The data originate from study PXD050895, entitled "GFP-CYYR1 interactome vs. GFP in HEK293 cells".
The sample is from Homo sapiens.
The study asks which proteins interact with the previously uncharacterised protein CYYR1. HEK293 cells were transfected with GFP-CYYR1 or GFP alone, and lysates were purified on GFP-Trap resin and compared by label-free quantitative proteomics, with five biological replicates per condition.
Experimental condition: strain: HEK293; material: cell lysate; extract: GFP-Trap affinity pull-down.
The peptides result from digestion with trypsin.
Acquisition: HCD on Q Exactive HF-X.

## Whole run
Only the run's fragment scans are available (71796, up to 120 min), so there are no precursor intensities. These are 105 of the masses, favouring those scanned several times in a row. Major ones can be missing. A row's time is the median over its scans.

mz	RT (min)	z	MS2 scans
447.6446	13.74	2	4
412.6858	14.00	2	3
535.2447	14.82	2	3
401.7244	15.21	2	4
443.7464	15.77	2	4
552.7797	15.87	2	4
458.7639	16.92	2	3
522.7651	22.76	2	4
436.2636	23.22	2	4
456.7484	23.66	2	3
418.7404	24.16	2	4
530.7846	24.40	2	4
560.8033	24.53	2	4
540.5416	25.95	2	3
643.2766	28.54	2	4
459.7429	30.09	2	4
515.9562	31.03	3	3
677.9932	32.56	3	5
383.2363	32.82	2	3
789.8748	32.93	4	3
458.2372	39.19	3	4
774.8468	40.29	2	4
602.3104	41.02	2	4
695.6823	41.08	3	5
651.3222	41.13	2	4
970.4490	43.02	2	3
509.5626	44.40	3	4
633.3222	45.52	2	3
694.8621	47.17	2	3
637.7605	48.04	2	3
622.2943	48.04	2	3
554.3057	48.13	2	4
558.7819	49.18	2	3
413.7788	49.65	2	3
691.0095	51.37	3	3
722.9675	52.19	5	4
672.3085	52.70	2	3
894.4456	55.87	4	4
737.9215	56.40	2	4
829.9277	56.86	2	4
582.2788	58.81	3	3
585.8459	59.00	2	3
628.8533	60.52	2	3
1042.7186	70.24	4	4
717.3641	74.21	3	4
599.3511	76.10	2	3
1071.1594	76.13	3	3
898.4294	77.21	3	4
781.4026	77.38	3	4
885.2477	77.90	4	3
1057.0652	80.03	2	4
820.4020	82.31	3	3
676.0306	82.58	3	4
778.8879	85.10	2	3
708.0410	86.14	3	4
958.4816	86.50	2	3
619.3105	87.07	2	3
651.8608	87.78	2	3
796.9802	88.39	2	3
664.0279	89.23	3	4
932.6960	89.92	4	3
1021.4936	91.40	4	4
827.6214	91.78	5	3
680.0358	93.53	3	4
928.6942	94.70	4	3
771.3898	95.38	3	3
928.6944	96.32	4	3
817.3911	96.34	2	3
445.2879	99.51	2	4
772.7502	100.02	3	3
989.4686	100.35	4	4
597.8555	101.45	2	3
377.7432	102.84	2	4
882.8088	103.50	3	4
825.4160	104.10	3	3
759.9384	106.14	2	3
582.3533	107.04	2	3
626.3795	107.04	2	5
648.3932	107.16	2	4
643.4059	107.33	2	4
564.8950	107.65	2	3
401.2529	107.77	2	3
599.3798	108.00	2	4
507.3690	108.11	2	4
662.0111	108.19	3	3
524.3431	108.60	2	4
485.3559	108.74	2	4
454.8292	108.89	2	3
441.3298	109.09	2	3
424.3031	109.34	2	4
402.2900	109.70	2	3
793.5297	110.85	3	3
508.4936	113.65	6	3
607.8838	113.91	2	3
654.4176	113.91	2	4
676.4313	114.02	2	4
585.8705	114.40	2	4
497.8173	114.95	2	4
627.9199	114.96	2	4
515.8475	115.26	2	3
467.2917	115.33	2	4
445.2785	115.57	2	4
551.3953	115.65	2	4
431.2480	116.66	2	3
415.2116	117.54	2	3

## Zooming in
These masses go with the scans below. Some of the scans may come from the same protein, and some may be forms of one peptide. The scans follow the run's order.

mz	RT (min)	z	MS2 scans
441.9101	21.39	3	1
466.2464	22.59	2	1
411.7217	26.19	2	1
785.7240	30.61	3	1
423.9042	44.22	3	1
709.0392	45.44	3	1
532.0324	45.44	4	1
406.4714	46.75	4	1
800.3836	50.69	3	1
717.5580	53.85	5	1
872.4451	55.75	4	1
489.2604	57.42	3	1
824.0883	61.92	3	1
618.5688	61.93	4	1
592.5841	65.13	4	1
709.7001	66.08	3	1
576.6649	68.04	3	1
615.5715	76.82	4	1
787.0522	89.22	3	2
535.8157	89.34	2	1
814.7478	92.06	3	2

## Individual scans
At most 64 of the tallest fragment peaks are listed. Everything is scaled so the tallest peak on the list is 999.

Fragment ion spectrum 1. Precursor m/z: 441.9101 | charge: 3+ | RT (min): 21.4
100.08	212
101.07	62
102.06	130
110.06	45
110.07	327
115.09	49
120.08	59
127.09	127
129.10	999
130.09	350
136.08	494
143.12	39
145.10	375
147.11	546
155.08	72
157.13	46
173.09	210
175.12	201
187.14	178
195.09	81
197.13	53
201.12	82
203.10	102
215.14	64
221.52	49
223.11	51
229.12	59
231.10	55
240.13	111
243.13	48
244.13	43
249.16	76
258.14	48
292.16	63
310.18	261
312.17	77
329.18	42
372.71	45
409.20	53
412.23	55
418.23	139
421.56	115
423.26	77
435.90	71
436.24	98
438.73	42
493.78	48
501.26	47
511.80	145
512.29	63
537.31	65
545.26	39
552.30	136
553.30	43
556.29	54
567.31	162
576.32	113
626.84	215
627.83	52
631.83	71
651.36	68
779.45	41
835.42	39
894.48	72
Top candidate: ATEKDKVEIYK, very strong
From: Exosome complex component CSL4 (EXOSC1, Q9Y3B2)
Peak identities:
immonium E: 102.06
y1-H2O: 129.10
y1-NH3: 130.09
immonium Y: 136.08
a2: 145.10
y1: 147.11
b2-H2O: 155.08
b2: 173.09
internal-VE-CO: 201.12
internal-TE-CO: 203.10
internal-EI-CO: 215.14
internal-VE: 229.12
internal-TE: 231.10
internal-EK-H2O: 240.13
internal-EI: 243.13
internal-KD: 244.13
internal-EK: 258.14
y2-H2O: 292.16
y2: 310.18
b4-H2O: 412.23
y10(3+): 418.23
y3: 423.26
parent-H2O(3+): 435.90
parent-NH3(3+): 436.24
y8(2+): 511.80
b5: 545.26
y4: 552.30
y9-H2O(2+): 567.31
y9(2+): 576.32
y10(2+): 626.84
y5: 651.36
y6: 779.45
y7: 894.48

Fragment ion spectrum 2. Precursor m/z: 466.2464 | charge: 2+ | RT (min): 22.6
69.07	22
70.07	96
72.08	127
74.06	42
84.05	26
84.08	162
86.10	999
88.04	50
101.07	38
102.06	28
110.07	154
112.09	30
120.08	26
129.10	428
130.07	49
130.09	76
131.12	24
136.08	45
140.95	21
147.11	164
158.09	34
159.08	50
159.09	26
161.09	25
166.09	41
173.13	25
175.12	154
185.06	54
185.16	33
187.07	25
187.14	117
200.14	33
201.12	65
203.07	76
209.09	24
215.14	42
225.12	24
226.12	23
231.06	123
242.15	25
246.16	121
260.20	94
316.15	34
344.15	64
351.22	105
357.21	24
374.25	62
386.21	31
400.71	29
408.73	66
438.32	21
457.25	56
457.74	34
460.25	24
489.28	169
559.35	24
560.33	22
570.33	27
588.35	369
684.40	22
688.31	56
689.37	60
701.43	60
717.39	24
Top candidate: DDIVDRAK, very strong
From: Glycine--tRNA ligase (GARS1, P41250)
Peak identities:
immonium V: 72.08
immonium K-NH3: 84.08
immonium L/I: 86.10
a1: 88.04
immonium R-NH3: 112.09
y1-H2O: 129.10
y1-NH3: 130.09
y1: 147.11
y2-H2O: 200.14
y2-NH3: 201.12
a2: 203.07
b2: 231.06
a3: 316.15
b3: 344.15
y6(2+): 351.22
y3: 374.25
y7(2+): 408.73
y4: 489.28
y5-H2O: 570.33
y5: 588.35
y6-NH3: 684.40
y6: 701.43

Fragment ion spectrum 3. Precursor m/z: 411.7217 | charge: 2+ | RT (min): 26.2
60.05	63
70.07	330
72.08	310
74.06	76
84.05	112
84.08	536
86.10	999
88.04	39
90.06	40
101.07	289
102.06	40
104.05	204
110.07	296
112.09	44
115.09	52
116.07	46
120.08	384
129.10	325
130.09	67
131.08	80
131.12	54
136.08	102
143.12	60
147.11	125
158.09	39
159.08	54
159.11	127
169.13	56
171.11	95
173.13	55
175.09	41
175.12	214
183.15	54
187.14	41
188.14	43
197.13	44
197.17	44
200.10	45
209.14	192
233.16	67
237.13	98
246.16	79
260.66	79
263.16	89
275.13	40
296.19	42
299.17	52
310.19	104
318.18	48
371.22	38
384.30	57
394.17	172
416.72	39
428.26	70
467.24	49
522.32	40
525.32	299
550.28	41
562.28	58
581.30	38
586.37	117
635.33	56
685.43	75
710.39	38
Top candidate: unassigned

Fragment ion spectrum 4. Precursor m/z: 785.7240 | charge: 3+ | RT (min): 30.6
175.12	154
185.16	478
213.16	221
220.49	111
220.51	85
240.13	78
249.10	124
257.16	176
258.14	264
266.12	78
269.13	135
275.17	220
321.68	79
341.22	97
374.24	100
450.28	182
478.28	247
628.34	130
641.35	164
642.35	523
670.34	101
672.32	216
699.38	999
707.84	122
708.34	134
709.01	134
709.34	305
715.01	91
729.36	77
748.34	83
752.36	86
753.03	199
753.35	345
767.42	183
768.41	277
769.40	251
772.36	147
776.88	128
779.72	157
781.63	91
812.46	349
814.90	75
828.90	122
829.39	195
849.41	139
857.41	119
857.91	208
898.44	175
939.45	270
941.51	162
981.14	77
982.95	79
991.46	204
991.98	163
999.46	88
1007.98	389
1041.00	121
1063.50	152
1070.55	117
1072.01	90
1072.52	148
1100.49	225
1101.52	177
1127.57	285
Top candidate: VLQHYQESDKGEELGPGNVQK, very strong
From: Mitochondrial carrier homolog 2 (MTCH2, Q9Y6C9)
Peak identities:
a2: 185.16
b2: 213.16
y2-H2O: 257.16
y2-NH3: 258.14
internal-QH: 266.12
internal-PGN: 269.13
y2: 275.17
y6(2+): 321.68
b3: 341.22
y3: 374.24
a4: 450.28
b4: 478.28
y12(2+): 628.34
b5: 641.35
y6: 642.35
y18(3+): 672.32
y7: 699.38
b12(2+): 707.84
b12(2+) 13C: 708.34
y19(3+): 715.01
y14(2+): 729.36
b6: 769.40
b13(2+): 772.36
parent-H2O(3+): 779.72
y8: 812.46
b14(2+): 828.90
b14(2+) 13C: 829.39
y16-NH3(2+): 849.41
b15(2+): 857.41
y16(2+): 857.91
b7: 898.44
y17(2+): 939.45
y9: 941.51
b18-NH3(2+): 982.95
b18(2+): 991.46
y18-NH3(2+): 999.46
y18(2+): 1007.98
b19(2+): 1041.00
y19-NH3(2+): 1063.50
y10: 1070.55
y19(2+): 1072.01
b9: 1100.49
y11: 1127.57

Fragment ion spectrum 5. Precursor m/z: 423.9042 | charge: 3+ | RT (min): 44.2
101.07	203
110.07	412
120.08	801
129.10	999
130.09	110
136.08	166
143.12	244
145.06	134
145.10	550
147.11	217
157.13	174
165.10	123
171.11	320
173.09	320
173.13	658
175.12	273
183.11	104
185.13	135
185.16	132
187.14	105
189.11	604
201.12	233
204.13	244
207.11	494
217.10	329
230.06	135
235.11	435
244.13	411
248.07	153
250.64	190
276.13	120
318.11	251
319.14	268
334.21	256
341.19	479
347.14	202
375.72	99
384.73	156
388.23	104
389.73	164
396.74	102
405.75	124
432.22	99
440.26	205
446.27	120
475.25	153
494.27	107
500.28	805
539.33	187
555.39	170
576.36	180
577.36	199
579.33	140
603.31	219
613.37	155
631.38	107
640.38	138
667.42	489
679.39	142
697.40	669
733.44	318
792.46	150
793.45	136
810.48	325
Top candidate: LCSGVLGTVVHGK, very strong
From: Mitochondrial carrier homolog 2 (MTCH2, Q9Y6C9)
Peak identities:
immonium H: 110.07
y1-H2O: 129.10
y1-NH3: 130.09
y1: 147.11
a2: 189.11
y2: 204.13
b2: 217.10
internal-CSG-H2O: 230.06
internal-SGV: 244.13
internal-CSG: 248.07
y3: 341.19
internal-CSGV: 347.14
y8-H2O(2+): 396.74
y8(2+): 405.75
y4: 440.26
y9-H2O(2+): 446.27
y5: 539.33
y6: 640.38
y7-H2O: 679.39
y7: 697.40
y8-H2O: 792.46
y8: 810.48

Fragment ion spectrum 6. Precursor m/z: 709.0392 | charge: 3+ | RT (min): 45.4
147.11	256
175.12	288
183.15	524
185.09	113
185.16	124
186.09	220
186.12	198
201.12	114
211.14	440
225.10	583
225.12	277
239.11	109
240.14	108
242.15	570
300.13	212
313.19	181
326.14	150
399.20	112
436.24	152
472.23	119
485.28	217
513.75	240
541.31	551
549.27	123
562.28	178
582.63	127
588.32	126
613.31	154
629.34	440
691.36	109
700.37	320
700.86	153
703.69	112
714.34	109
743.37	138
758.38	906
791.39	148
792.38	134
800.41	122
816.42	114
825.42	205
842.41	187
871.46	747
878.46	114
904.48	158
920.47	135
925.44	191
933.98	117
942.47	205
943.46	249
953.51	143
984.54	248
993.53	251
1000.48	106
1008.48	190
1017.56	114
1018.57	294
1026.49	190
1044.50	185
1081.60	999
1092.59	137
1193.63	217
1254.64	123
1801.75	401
Top candidate: LQAYHTQTTPLIEYYRK, very strong
From: Adenylate kinase 2, mitochondrial (AK2, P54819)
Peak identities:
y1: 147.11
internal-PL-CO: 183.15
internal-PL: 211.14
b2-NH3: 225.12
internal-HT: 239.11
b2: 242.15
b3: 313.19
y6(2+): 436.24
b8(2+): 472.23
b9-H2O(2+): 513.75
y8(2+): 541.31
b10-H2O(2+): 562.28
b5: 613.31
y4: 629.34
y5: 758.38
y13-H2O(2+): 816.42
y13(2+): 825.42
b7: 842.41
y6: 871.46
b8-H2O: 925.44
y15-NH3(2+): 933.98
y15(2+): 942.47
b8: 943.46
y7: 984.54
b9-H2O: 1026.49
b9: 1044.50
y8: 1081.60
b11: 1254.64

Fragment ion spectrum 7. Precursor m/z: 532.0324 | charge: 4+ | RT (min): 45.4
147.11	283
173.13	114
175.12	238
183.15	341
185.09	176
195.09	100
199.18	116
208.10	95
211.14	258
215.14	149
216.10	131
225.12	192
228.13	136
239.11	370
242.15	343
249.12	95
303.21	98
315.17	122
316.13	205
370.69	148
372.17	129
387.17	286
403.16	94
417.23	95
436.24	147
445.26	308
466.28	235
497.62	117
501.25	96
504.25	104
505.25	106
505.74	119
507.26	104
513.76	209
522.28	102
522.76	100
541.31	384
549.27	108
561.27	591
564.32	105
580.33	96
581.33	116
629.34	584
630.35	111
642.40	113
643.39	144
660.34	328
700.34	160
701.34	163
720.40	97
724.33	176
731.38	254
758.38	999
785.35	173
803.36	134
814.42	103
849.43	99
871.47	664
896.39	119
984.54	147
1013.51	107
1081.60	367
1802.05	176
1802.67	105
The same neutral mass as scan 6, at another charge and at about the same time. The peaks in common include scan 6's y1, y4, y5, y6, y6(2+), y7, y8 and y8(2+).
Top candidate: LQAYHTQTTPLIEYYRK, very strong
From: Adenylate kinase 2, mitochondrial (AK2, P54819)
Peak identities:
y1: 147.11
internal-PL-CO: 183.15
internal-PL: 211.14
b2-NH3: 225.12
internal-HT: 239.11
b2: 242.15
y2: 303.21
y4(2+): 315.17
y5-H2O(2+): 370.69
internal-AYH: 372.17
y6(2+): 436.24
y3: 466.28
b9-H2O(2+): 513.76
b9(2+): 522.76
y8(2+): 541.31
y4: 629.34
b16(3+): 660.34
y5: 758.38
y6: 871.47
y7: 984.54
y8: 1081.60

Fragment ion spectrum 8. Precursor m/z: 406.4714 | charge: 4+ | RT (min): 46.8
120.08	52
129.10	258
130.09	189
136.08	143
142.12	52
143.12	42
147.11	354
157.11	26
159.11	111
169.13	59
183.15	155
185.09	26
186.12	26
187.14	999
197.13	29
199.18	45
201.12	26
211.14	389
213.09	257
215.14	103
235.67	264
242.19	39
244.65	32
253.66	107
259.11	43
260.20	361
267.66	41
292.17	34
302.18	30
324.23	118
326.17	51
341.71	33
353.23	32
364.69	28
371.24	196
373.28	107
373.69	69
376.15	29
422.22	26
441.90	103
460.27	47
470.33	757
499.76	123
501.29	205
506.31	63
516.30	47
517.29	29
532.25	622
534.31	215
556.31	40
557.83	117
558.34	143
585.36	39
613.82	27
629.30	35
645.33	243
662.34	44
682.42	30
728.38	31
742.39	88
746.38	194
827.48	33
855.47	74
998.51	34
Top candidate: LSVPDIPKEHFGQR, strong
From: Dedicator of cytokinesis protein 7 (DOCK7, Q96N67)
Peak identities:
immonium F: 120.08
y1-H2O: 157.11
b2: 201.12
y11(3+): 441.90
y8(2+): 499.76
y9(2+): 556.31
y10(2+): 613.82
y11(2+): 662.34
y13-H2O(2+): 746.38
y8: 998.51

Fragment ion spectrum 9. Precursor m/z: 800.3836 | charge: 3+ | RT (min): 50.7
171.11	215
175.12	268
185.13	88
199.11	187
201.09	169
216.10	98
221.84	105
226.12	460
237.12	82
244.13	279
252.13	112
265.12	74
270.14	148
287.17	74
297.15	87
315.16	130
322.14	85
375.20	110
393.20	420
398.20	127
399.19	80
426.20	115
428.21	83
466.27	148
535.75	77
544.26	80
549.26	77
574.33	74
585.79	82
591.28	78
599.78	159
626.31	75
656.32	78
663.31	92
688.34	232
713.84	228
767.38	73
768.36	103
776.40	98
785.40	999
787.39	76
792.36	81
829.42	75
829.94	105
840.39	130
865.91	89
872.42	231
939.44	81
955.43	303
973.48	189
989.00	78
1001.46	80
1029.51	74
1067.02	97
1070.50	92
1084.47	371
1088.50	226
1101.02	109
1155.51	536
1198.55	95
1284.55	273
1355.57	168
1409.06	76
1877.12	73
Top candidate: TPAQWRENSQLDTSPPCLGGNK, very strong
From: BolA-like protein 1 (BOLA1, Q9Y3E2)
Peak identities:
a2: 171.11
b2: 199.11
internal-SQ: 216.10
y2-NH3: 244.13
b3-H2O: 252.13
b3: 270.14
internal-PAQ: 297.15
y4: 375.20
y8(2+): 393.20
b4: 398.20
b9(2+): 535.75
b10(2+): 599.78
b11(2+): 656.32
y7: 688.34
b12(2+): 713.84
y8-NH3: 768.36
y8: 785.40
y9: 872.42
y18(2+): 1001.46
b9: 1070.50
y11: 1088.50
y20(2+): 1101.02
b10: 1198.55

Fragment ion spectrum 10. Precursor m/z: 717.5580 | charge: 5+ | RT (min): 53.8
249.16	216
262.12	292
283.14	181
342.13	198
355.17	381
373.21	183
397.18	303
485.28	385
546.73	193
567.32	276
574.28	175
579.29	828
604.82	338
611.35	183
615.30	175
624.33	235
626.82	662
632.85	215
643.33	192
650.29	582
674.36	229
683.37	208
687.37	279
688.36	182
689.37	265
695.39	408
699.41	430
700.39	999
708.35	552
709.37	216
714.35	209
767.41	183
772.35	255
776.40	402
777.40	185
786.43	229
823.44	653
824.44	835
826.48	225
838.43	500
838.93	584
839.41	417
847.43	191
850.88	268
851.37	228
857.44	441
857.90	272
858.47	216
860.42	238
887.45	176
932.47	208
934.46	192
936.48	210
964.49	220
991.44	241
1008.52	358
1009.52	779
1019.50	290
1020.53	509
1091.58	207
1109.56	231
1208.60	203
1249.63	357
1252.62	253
Top candidate: VLQHYQESDKGEELGPGNVQKEVSSSFDHVIK, strong
From: Mitochondrial carrier homolog 2 (MTCH2, Q9Y6C9)
Peak identities:
y5: 611.35
y11-H2O(2+): 615.30
y11(2+): 624.33
y18(3+): 643.33
y12(2+): 688.36
b13(2+): 772.35
y16(2+): 887.45
y8: 932.47
b17(2+): 934.46
y18(2+): 964.49
b18(2+): 991.44
y9: 1019.50
Likely also present: GFGYGQGAGALVHAQ [z=2] - b3 262.12, y3 355.17, y9 823.44, y11 1008.52

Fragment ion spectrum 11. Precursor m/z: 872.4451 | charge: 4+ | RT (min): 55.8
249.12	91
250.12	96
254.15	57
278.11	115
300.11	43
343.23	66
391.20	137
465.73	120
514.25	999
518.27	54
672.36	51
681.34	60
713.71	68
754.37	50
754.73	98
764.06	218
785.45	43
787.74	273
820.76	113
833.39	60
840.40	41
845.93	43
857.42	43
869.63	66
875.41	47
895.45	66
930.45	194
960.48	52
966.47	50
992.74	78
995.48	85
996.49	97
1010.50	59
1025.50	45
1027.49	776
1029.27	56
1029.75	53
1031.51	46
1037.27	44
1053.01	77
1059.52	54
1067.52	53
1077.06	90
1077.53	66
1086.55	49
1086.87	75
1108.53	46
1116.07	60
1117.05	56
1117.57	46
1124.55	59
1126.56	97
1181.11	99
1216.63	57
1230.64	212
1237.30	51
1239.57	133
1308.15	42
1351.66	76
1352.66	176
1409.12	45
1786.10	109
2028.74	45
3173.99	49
Top candidate: TKLEEALSPEVLELRNESGGHAVPPGSETHFR, strong
From: BolA-like protein 1 (BOLA1, Q9Y3E2)
Peak identities:
b3: 343.23
y8(2+): 465.73
y9(2+): 514.25
b6: 672.36
b21(3+): 764.06
b7: 785.45
b22(3+): 787.74
b23(3+): 820.76
y7: 833.39
y8: 930.45
y9: 1027.49
b20(2+): 1077.06
y30(3+): 1086.55
y10-H2O: 1108.53
y10: 1126.56
b22(2+): 1181.11
b23(2+): 1230.64
y24(2+): 1308.15
y25(2+): 1351.66

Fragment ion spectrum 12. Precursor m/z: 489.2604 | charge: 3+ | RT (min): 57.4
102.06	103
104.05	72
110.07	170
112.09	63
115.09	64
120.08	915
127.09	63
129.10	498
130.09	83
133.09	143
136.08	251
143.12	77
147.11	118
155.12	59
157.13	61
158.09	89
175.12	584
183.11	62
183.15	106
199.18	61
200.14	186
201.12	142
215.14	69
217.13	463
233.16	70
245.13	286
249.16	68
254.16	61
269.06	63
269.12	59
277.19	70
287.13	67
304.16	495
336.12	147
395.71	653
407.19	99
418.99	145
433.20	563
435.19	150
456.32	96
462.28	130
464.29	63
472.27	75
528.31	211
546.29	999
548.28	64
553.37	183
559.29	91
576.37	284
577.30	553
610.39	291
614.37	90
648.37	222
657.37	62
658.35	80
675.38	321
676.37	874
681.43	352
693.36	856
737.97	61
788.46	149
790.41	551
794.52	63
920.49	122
Top candidate: KLYGDVPFIEER, very strong
From: CTP synthase 2 (CTPS2, Q9NRF8)
Peak identities:
immonium E: 102.06
immonium R-NH3: 112.09
immonium F: 120.08
immonium Y: 136.08
y1-NH3: 158.09
y1: 175.12
internal-PF-CO: 217.13
internal-PF: 245.13
y2-NH3: 287.13
y2: 304.16
internal-YGD: 336.12
y6(2+): 395.71
y3: 433.20
internal-YGDV: 435.19
y4: 546.29
b5-H2O: 559.29
b5: 577.30
a6: 648.37
b6-H2O: 658.35
b6: 676.37
y5: 693.36
y6: 790.41
b8: 920.49

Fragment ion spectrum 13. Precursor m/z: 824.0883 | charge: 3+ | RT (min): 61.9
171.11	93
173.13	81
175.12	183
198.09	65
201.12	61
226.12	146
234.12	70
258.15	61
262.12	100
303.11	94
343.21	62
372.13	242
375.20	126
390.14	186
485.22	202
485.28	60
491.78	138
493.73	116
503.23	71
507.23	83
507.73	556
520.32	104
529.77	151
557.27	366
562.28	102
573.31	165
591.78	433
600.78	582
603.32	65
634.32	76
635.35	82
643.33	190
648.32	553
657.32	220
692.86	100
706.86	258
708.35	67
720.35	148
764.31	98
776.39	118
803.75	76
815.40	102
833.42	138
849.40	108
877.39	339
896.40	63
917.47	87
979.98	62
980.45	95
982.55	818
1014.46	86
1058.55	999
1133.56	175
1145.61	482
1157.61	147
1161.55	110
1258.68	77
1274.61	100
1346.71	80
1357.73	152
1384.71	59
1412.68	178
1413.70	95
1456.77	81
Top candidate: RENFCNIHVSLVPQLSATGEQK, strong
From: CTP synthase 2 (CTPS2, Q9NRF8)
Peak identities:
internal-SL-CO: 173.13
internal-SL: 201.12
internal-PQ: 226.12
internal-NF-CO: 234.12
y2-NH3: 258.15
internal-NF: 262.12
b8(2+): 507.73
y10(2+): 529.77
b9(2+): 557.27
y5: 562.28
b10-H2O(2+): 591.78
b10(2+): 600.78
b11-H2O(2+): 648.32
b11(2+): 657.32
b12(2+): 706.86
y7: 720.35
b6: 764.31
y8: 833.42
a7: 849.40
b7: 877.39
b8: 1014.46
y10: 1058.55
y11: 1157.61
y13: 1357.73

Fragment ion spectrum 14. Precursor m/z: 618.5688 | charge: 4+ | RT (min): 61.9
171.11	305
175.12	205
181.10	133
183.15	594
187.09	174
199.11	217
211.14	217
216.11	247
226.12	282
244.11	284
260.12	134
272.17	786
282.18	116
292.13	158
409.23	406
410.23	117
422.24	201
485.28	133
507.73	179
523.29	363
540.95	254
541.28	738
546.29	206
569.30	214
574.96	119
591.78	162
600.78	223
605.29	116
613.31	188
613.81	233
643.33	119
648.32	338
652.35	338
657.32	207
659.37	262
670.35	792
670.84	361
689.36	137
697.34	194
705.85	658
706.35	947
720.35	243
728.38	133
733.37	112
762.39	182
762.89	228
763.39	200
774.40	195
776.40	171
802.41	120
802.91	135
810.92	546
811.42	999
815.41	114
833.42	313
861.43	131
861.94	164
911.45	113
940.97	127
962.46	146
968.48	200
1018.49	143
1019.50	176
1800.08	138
Top candidate: RENFCNIHVSLVPQLSATGEQK isolated at M+1, very weak
From: CTP synthase 2 (CTPS2, Q9NRF8), if the peptide is right
Peak identities:
b8(2+): 507.73
b10-H2O(2+): 591.78
b10(2+): 600.78
b16(3+): 613.31
parent-H2O(4+): 613.81
b11-H2O(2+): 648.32
b11(2+): 657.32
y7: 720.35

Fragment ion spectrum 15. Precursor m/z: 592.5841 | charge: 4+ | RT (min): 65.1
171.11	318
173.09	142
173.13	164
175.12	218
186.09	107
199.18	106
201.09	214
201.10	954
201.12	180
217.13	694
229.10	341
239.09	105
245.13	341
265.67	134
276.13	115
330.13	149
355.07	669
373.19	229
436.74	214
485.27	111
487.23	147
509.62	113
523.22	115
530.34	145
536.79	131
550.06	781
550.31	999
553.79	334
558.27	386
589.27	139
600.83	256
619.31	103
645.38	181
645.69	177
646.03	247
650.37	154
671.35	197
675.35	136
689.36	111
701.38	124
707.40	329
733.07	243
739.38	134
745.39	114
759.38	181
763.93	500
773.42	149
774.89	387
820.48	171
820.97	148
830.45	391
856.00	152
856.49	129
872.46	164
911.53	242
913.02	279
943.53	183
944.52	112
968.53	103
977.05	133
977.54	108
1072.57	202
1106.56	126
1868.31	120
Top candidate: AVPFQNAILNVKELGGADNIRK, very strong
From: ADP-ribosylation factor-like protein 15 (ARL15, Q9NXU5)
Peak identities:
b2: 171.11
internal-GGA: 186.09
y4(2+): 265.67
internal-PFQ: 373.19
internal-PFQN: 487.23
y14(3+): 509.62
y4: 530.34
y10(2+): 536.79
y20(4+): 550.06
y20(4+) 13C: 550.31
internal-PFQNA: 558.27
y11(2+): 600.83
y12(2+): 650.37
internal-PFQNAI: 671.35
y13(2+): 707.40
y20(3+): 733.07
y14(2+): 763.93
y7: 773.42
y15(2+): 820.48
y8: 830.45
y16(2+): 856.00
y17(2+): 913.02
y9: 943.53
y18-NH3(2+): 968.53
y18(2+): 977.05
y10: 1072.57

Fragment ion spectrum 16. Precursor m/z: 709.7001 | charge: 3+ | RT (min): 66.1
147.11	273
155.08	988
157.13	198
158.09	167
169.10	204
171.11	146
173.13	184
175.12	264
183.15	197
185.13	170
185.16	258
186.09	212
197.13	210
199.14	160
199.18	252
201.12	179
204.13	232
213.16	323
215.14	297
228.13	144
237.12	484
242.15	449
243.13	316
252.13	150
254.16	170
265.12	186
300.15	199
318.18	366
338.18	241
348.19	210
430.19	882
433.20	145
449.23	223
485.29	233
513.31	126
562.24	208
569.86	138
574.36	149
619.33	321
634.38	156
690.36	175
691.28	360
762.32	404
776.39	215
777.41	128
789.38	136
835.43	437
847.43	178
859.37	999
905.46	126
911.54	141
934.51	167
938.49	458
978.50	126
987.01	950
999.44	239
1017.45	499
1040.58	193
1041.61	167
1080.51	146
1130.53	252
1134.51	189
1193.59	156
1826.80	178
Top candidate: GPPPARPEYDLVCIGLTGSGK, very strong
From: ADP-ribosylation factor-like protein 15 (ARL15, Q9NXU5)
Peak identities:
y1: 147.11
b2: 155.08
y2: 204.13
b3: 252.13
y4: 348.19
y5: 449.23
y15(2+): 776.39
y9: 835.43
y10: 934.51
y18(2+): 938.49
y19-NH3(2+): 978.50
y19(2+): 987.01
b10: 1080.51
b11: 1193.59
Likely also present: GALEGLPRPPPPVKVVVLGTPAEEDGGGK [z=4] - b3 242.15, y4 318.18, y5 433.20, y8 762.32, y9 859.37, y11 1017.45, y12 1130.53

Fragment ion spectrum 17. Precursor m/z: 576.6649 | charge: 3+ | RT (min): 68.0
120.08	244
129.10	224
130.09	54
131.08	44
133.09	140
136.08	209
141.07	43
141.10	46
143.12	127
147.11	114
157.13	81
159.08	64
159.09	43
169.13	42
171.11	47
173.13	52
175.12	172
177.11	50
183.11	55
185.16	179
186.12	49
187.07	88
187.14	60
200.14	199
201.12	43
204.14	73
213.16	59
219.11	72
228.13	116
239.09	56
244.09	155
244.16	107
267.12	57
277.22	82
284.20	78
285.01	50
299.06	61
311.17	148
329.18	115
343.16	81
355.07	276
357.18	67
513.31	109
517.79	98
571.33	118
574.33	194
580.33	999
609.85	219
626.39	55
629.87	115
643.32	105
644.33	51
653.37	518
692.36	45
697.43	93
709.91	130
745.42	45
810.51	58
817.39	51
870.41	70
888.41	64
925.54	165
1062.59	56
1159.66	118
Top candidate: ADGILVPGGFGIRGTLGK, strong
From: CTP synthase 2 (CTPS2, Q9NRF8)
Peak identities:
immonium F: 120.08
y1-H2O: 129.10
y1-NH3: 130.09
y1: 147.11
a2: 159.08
y2-H2O: 186.12
b2: 187.07
y4-NH3(2+): 201.12
y2: 204.14
b3: 244.09
internal-GIL: 284.20
internal-VPGG: 311.17
a4: 329.18
b4: 357.18
y12-H2O(2+): 571.33
y12(2+): 580.33
y13(2+): 629.87
y11: 1062.59
y12: 1159.66

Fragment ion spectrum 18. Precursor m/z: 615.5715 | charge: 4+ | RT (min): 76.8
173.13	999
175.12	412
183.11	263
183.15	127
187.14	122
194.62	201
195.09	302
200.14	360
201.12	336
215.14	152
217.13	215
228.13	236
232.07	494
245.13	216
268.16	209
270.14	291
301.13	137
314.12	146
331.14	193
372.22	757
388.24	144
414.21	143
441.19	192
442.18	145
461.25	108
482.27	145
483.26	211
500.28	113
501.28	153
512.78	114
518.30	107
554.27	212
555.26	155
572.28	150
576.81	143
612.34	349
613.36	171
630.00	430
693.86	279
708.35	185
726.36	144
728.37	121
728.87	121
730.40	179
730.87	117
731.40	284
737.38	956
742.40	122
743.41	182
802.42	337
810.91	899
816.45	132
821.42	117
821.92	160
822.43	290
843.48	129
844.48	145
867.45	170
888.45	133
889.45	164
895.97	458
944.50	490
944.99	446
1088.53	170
Top candidate: QVCQLPGLFSYAQHIASIDGRR, very strong
From: Mitochondrial carrier homolog 2 (MTCH2, Q9Y6C9)
Peak identities:
internal-SI-CO: 173.13
y1: 175.12
internal-SI-H2O: 183.11
y3(2+): 194.62
a2: 200.14
internal-SI: 201.12
b2: 228.13
internal-CQ: 232.07
internal-LPG: 268.16
b3-NH3: 314.12
b3: 331.14
y3: 388.24
b4-H2O: 441.19
b4-NH3: 442.18
y9(2+): 512.78
b5-H2O: 554.27
b5-NH3: 555.26
b5: 572.28
y10(2+): 576.81
y11(2+): 612.34
y17(3+): 630.00
y12(2+): 693.86
b7-H2O: 708.35
b7: 726.36
y13-H2O(2+): 728.37
y13-NH3(2+): 728.87
y13(2+): 737.38
y14(2+): 810.91
y15(2+): 867.45
y16(2+): 895.97

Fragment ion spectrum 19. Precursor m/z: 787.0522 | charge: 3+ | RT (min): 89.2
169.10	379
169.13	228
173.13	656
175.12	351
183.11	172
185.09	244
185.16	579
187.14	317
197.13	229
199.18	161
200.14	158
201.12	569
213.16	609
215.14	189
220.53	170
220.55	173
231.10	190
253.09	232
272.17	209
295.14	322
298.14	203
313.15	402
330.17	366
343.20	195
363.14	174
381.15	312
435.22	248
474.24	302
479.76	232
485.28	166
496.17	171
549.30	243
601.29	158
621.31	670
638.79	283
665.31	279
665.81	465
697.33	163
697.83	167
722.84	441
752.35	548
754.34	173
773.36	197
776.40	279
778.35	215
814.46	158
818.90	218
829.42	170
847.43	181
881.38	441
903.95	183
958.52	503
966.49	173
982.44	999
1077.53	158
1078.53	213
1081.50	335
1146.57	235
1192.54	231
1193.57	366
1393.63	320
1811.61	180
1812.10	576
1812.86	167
Top candidate: VLMASTSYLPSQVTEMFNQGR, strong
From: WD repeat domain phosphoinositide-interacting protein 2 (WIPI2, Q9Y4P8)
Peak identities:
y1: 175.12
a2: 185.16
b2: 213.16
internal-PSQ-H2O: 295.14
internal-PSQ: 313.15
internal-VTE: 330.17
y4: 474.24
y5: 621.31
y12(2+): 697.33
y12(2+) 13C: 697.83
y6: 752.35
y7: 881.38
b9: 966.49
y8: 982.44
y9: 1081.50
y10-NH3: 1192.54
y12: 1393.63

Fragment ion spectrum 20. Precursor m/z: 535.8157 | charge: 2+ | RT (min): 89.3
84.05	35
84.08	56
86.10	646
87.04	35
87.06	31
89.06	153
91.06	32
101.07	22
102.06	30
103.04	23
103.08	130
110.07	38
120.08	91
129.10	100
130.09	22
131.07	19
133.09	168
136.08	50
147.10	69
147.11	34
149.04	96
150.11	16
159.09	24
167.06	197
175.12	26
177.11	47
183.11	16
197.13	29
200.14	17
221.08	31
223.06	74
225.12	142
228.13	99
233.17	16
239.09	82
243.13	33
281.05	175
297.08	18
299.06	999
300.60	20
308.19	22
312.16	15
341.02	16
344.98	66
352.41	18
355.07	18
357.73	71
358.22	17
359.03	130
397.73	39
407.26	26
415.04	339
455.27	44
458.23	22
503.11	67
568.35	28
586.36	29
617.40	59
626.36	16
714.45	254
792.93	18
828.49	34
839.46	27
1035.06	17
Top candidate: [Acetyl]-SLNPPIFLK, very strong
From: tRNA-uridine aminocarboxypropyltransferase 1 (DTWD1, Q8N5C7)
Peak identities:
immonium K-NH3: 84.08
immonium L/I: 86.10
immonium N: 87.06
a1: 102.06
immonium F: 120.08
y1-H2O: 129.10
y1-NH3: 130.09
y1: 147.11
b2-H2O: 225.12
b2: 243.13
internal-PPI: 308.19
y6(2+): 357.73
y3: 407.26
internal-PPIFL: 568.35
y5: 617.40
y6: 714.45
y7: 828.49

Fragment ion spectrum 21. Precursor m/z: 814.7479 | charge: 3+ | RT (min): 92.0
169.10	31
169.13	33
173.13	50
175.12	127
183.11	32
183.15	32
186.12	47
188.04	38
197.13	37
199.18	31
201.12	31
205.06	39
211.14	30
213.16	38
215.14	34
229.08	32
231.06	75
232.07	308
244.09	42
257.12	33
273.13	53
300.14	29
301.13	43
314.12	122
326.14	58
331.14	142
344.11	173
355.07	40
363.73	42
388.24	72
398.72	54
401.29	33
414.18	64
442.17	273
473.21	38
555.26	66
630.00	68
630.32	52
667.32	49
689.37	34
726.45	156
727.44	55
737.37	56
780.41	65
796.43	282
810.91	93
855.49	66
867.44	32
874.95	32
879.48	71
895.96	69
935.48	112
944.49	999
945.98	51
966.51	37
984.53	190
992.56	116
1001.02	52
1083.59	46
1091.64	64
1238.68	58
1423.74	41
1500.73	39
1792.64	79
Against scan 18, the neutral mass is about 17.04 Da lighter. The peaks in common include that scan's y1, y3, y13(2+), y14(2+), y15(2+) and y16(2+). Moved by the same mass: that scan's b3 to 314.12, b5 to 555.26.
Top candidate: [Gln->pyro-Glu]-QVCQLPGLFSYAQHIASIDGRR, strong
From: Mitochondrial carrier homolog 2 (MTCH2, Q9Y6C9)
Peak identities:
y1: 175.12
a2: 183.11
b3: 314.12
internal-VCQ: 331.14
y3: 388.24
a4: 414.18
b4: 442.17
b5: 555.26
y13(2+): 737.37
y14(2+): 810.91
y15(2+): 867.44
y16(2+): 895.96
y17-H2O(2+): 935.48
y17(2+): 944.49
y18(2+): 1001.02

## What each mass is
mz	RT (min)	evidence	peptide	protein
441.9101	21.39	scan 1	ATEKDKVEIYK	EXOSC1
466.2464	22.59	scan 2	DDIVDRAK	GARS1
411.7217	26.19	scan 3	unknown	-
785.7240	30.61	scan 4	VLQHYQESDKGEELGPGNVQK	MTCH2
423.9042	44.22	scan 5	LCSGVLGTVVHGK	MTCH2
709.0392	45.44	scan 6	LQAYHTQTTPLIEYYRK	AK2
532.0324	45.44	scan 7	LQAYHTQTTPLIEYYRK	AK2
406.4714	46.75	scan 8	LSVPDIPKEHFGQR	DOCK7
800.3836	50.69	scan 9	TPAQWRENSQLDTSPPCLGGNK	BOLA1
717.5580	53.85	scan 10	VLQHYQESDKGEELGPGNVQKEVSSSFDHVIK	MTCH2
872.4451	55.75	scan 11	TKLEEALSPEVLELRNESGGHAVPPGSETHFR	BOLA1
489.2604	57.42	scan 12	KLYGDVPFIEER	CTPS2
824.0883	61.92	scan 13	RENFCNIHVSLVPQLSATGEQK	CTPS2
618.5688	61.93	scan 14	RENFCNIHVSLVPQLSATGEQK isolated at M+1 (only a guess)	CTPS2, if the peptide is right
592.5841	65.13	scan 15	AVPFQNAILNVKELGGADNIRK	ARL15
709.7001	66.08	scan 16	GPPPARPEYDLVCIGLTGSGK	ARL15
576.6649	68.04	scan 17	ADGILVPGGFGIRGTLGK	CTPS2
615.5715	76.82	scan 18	QVCQLPGLFSYAQHIASIDGRR	MTCH2
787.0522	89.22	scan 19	VLMASTSYLPSQVTEMFNQGR	WIPI2
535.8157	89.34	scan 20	[Acetyl]-SLNPPIFLK	DTWD1
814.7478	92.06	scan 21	[Gln->pyro-Glu]-QVCQLPGLFSYAQHIASIDGRR	MTCH2

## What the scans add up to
- Scans 4, 5, 10, 18 and 21: 4 peptides of Mitochondrial carrier homolog 2 (MTCH2, Q9Y6C9). These scans cover residues 47-68 and 78-122 of its 303 residues.
- Scans 9 and 11: 2 peptides of BolA-like protein 1 (BOLA1, Q9Y3E2). These scans cover residues 38-69 and 110-131 of its 137 residues.
- Scans 12, 13 and 17: 3 peptides of CTP synthase 2 (CTPS2, Q9NRF8). These scans cover residues 172-193, 364-381 and 466-477 of its 586 residues. Scan 14 may belong here too.
- Scans 15 and 16: 2 peptides of ADP-ribosylation factor-like protein 15 (ARL15, Q9NXU5). These scans cover residues 25-45 and 70-91 of its 204 residues.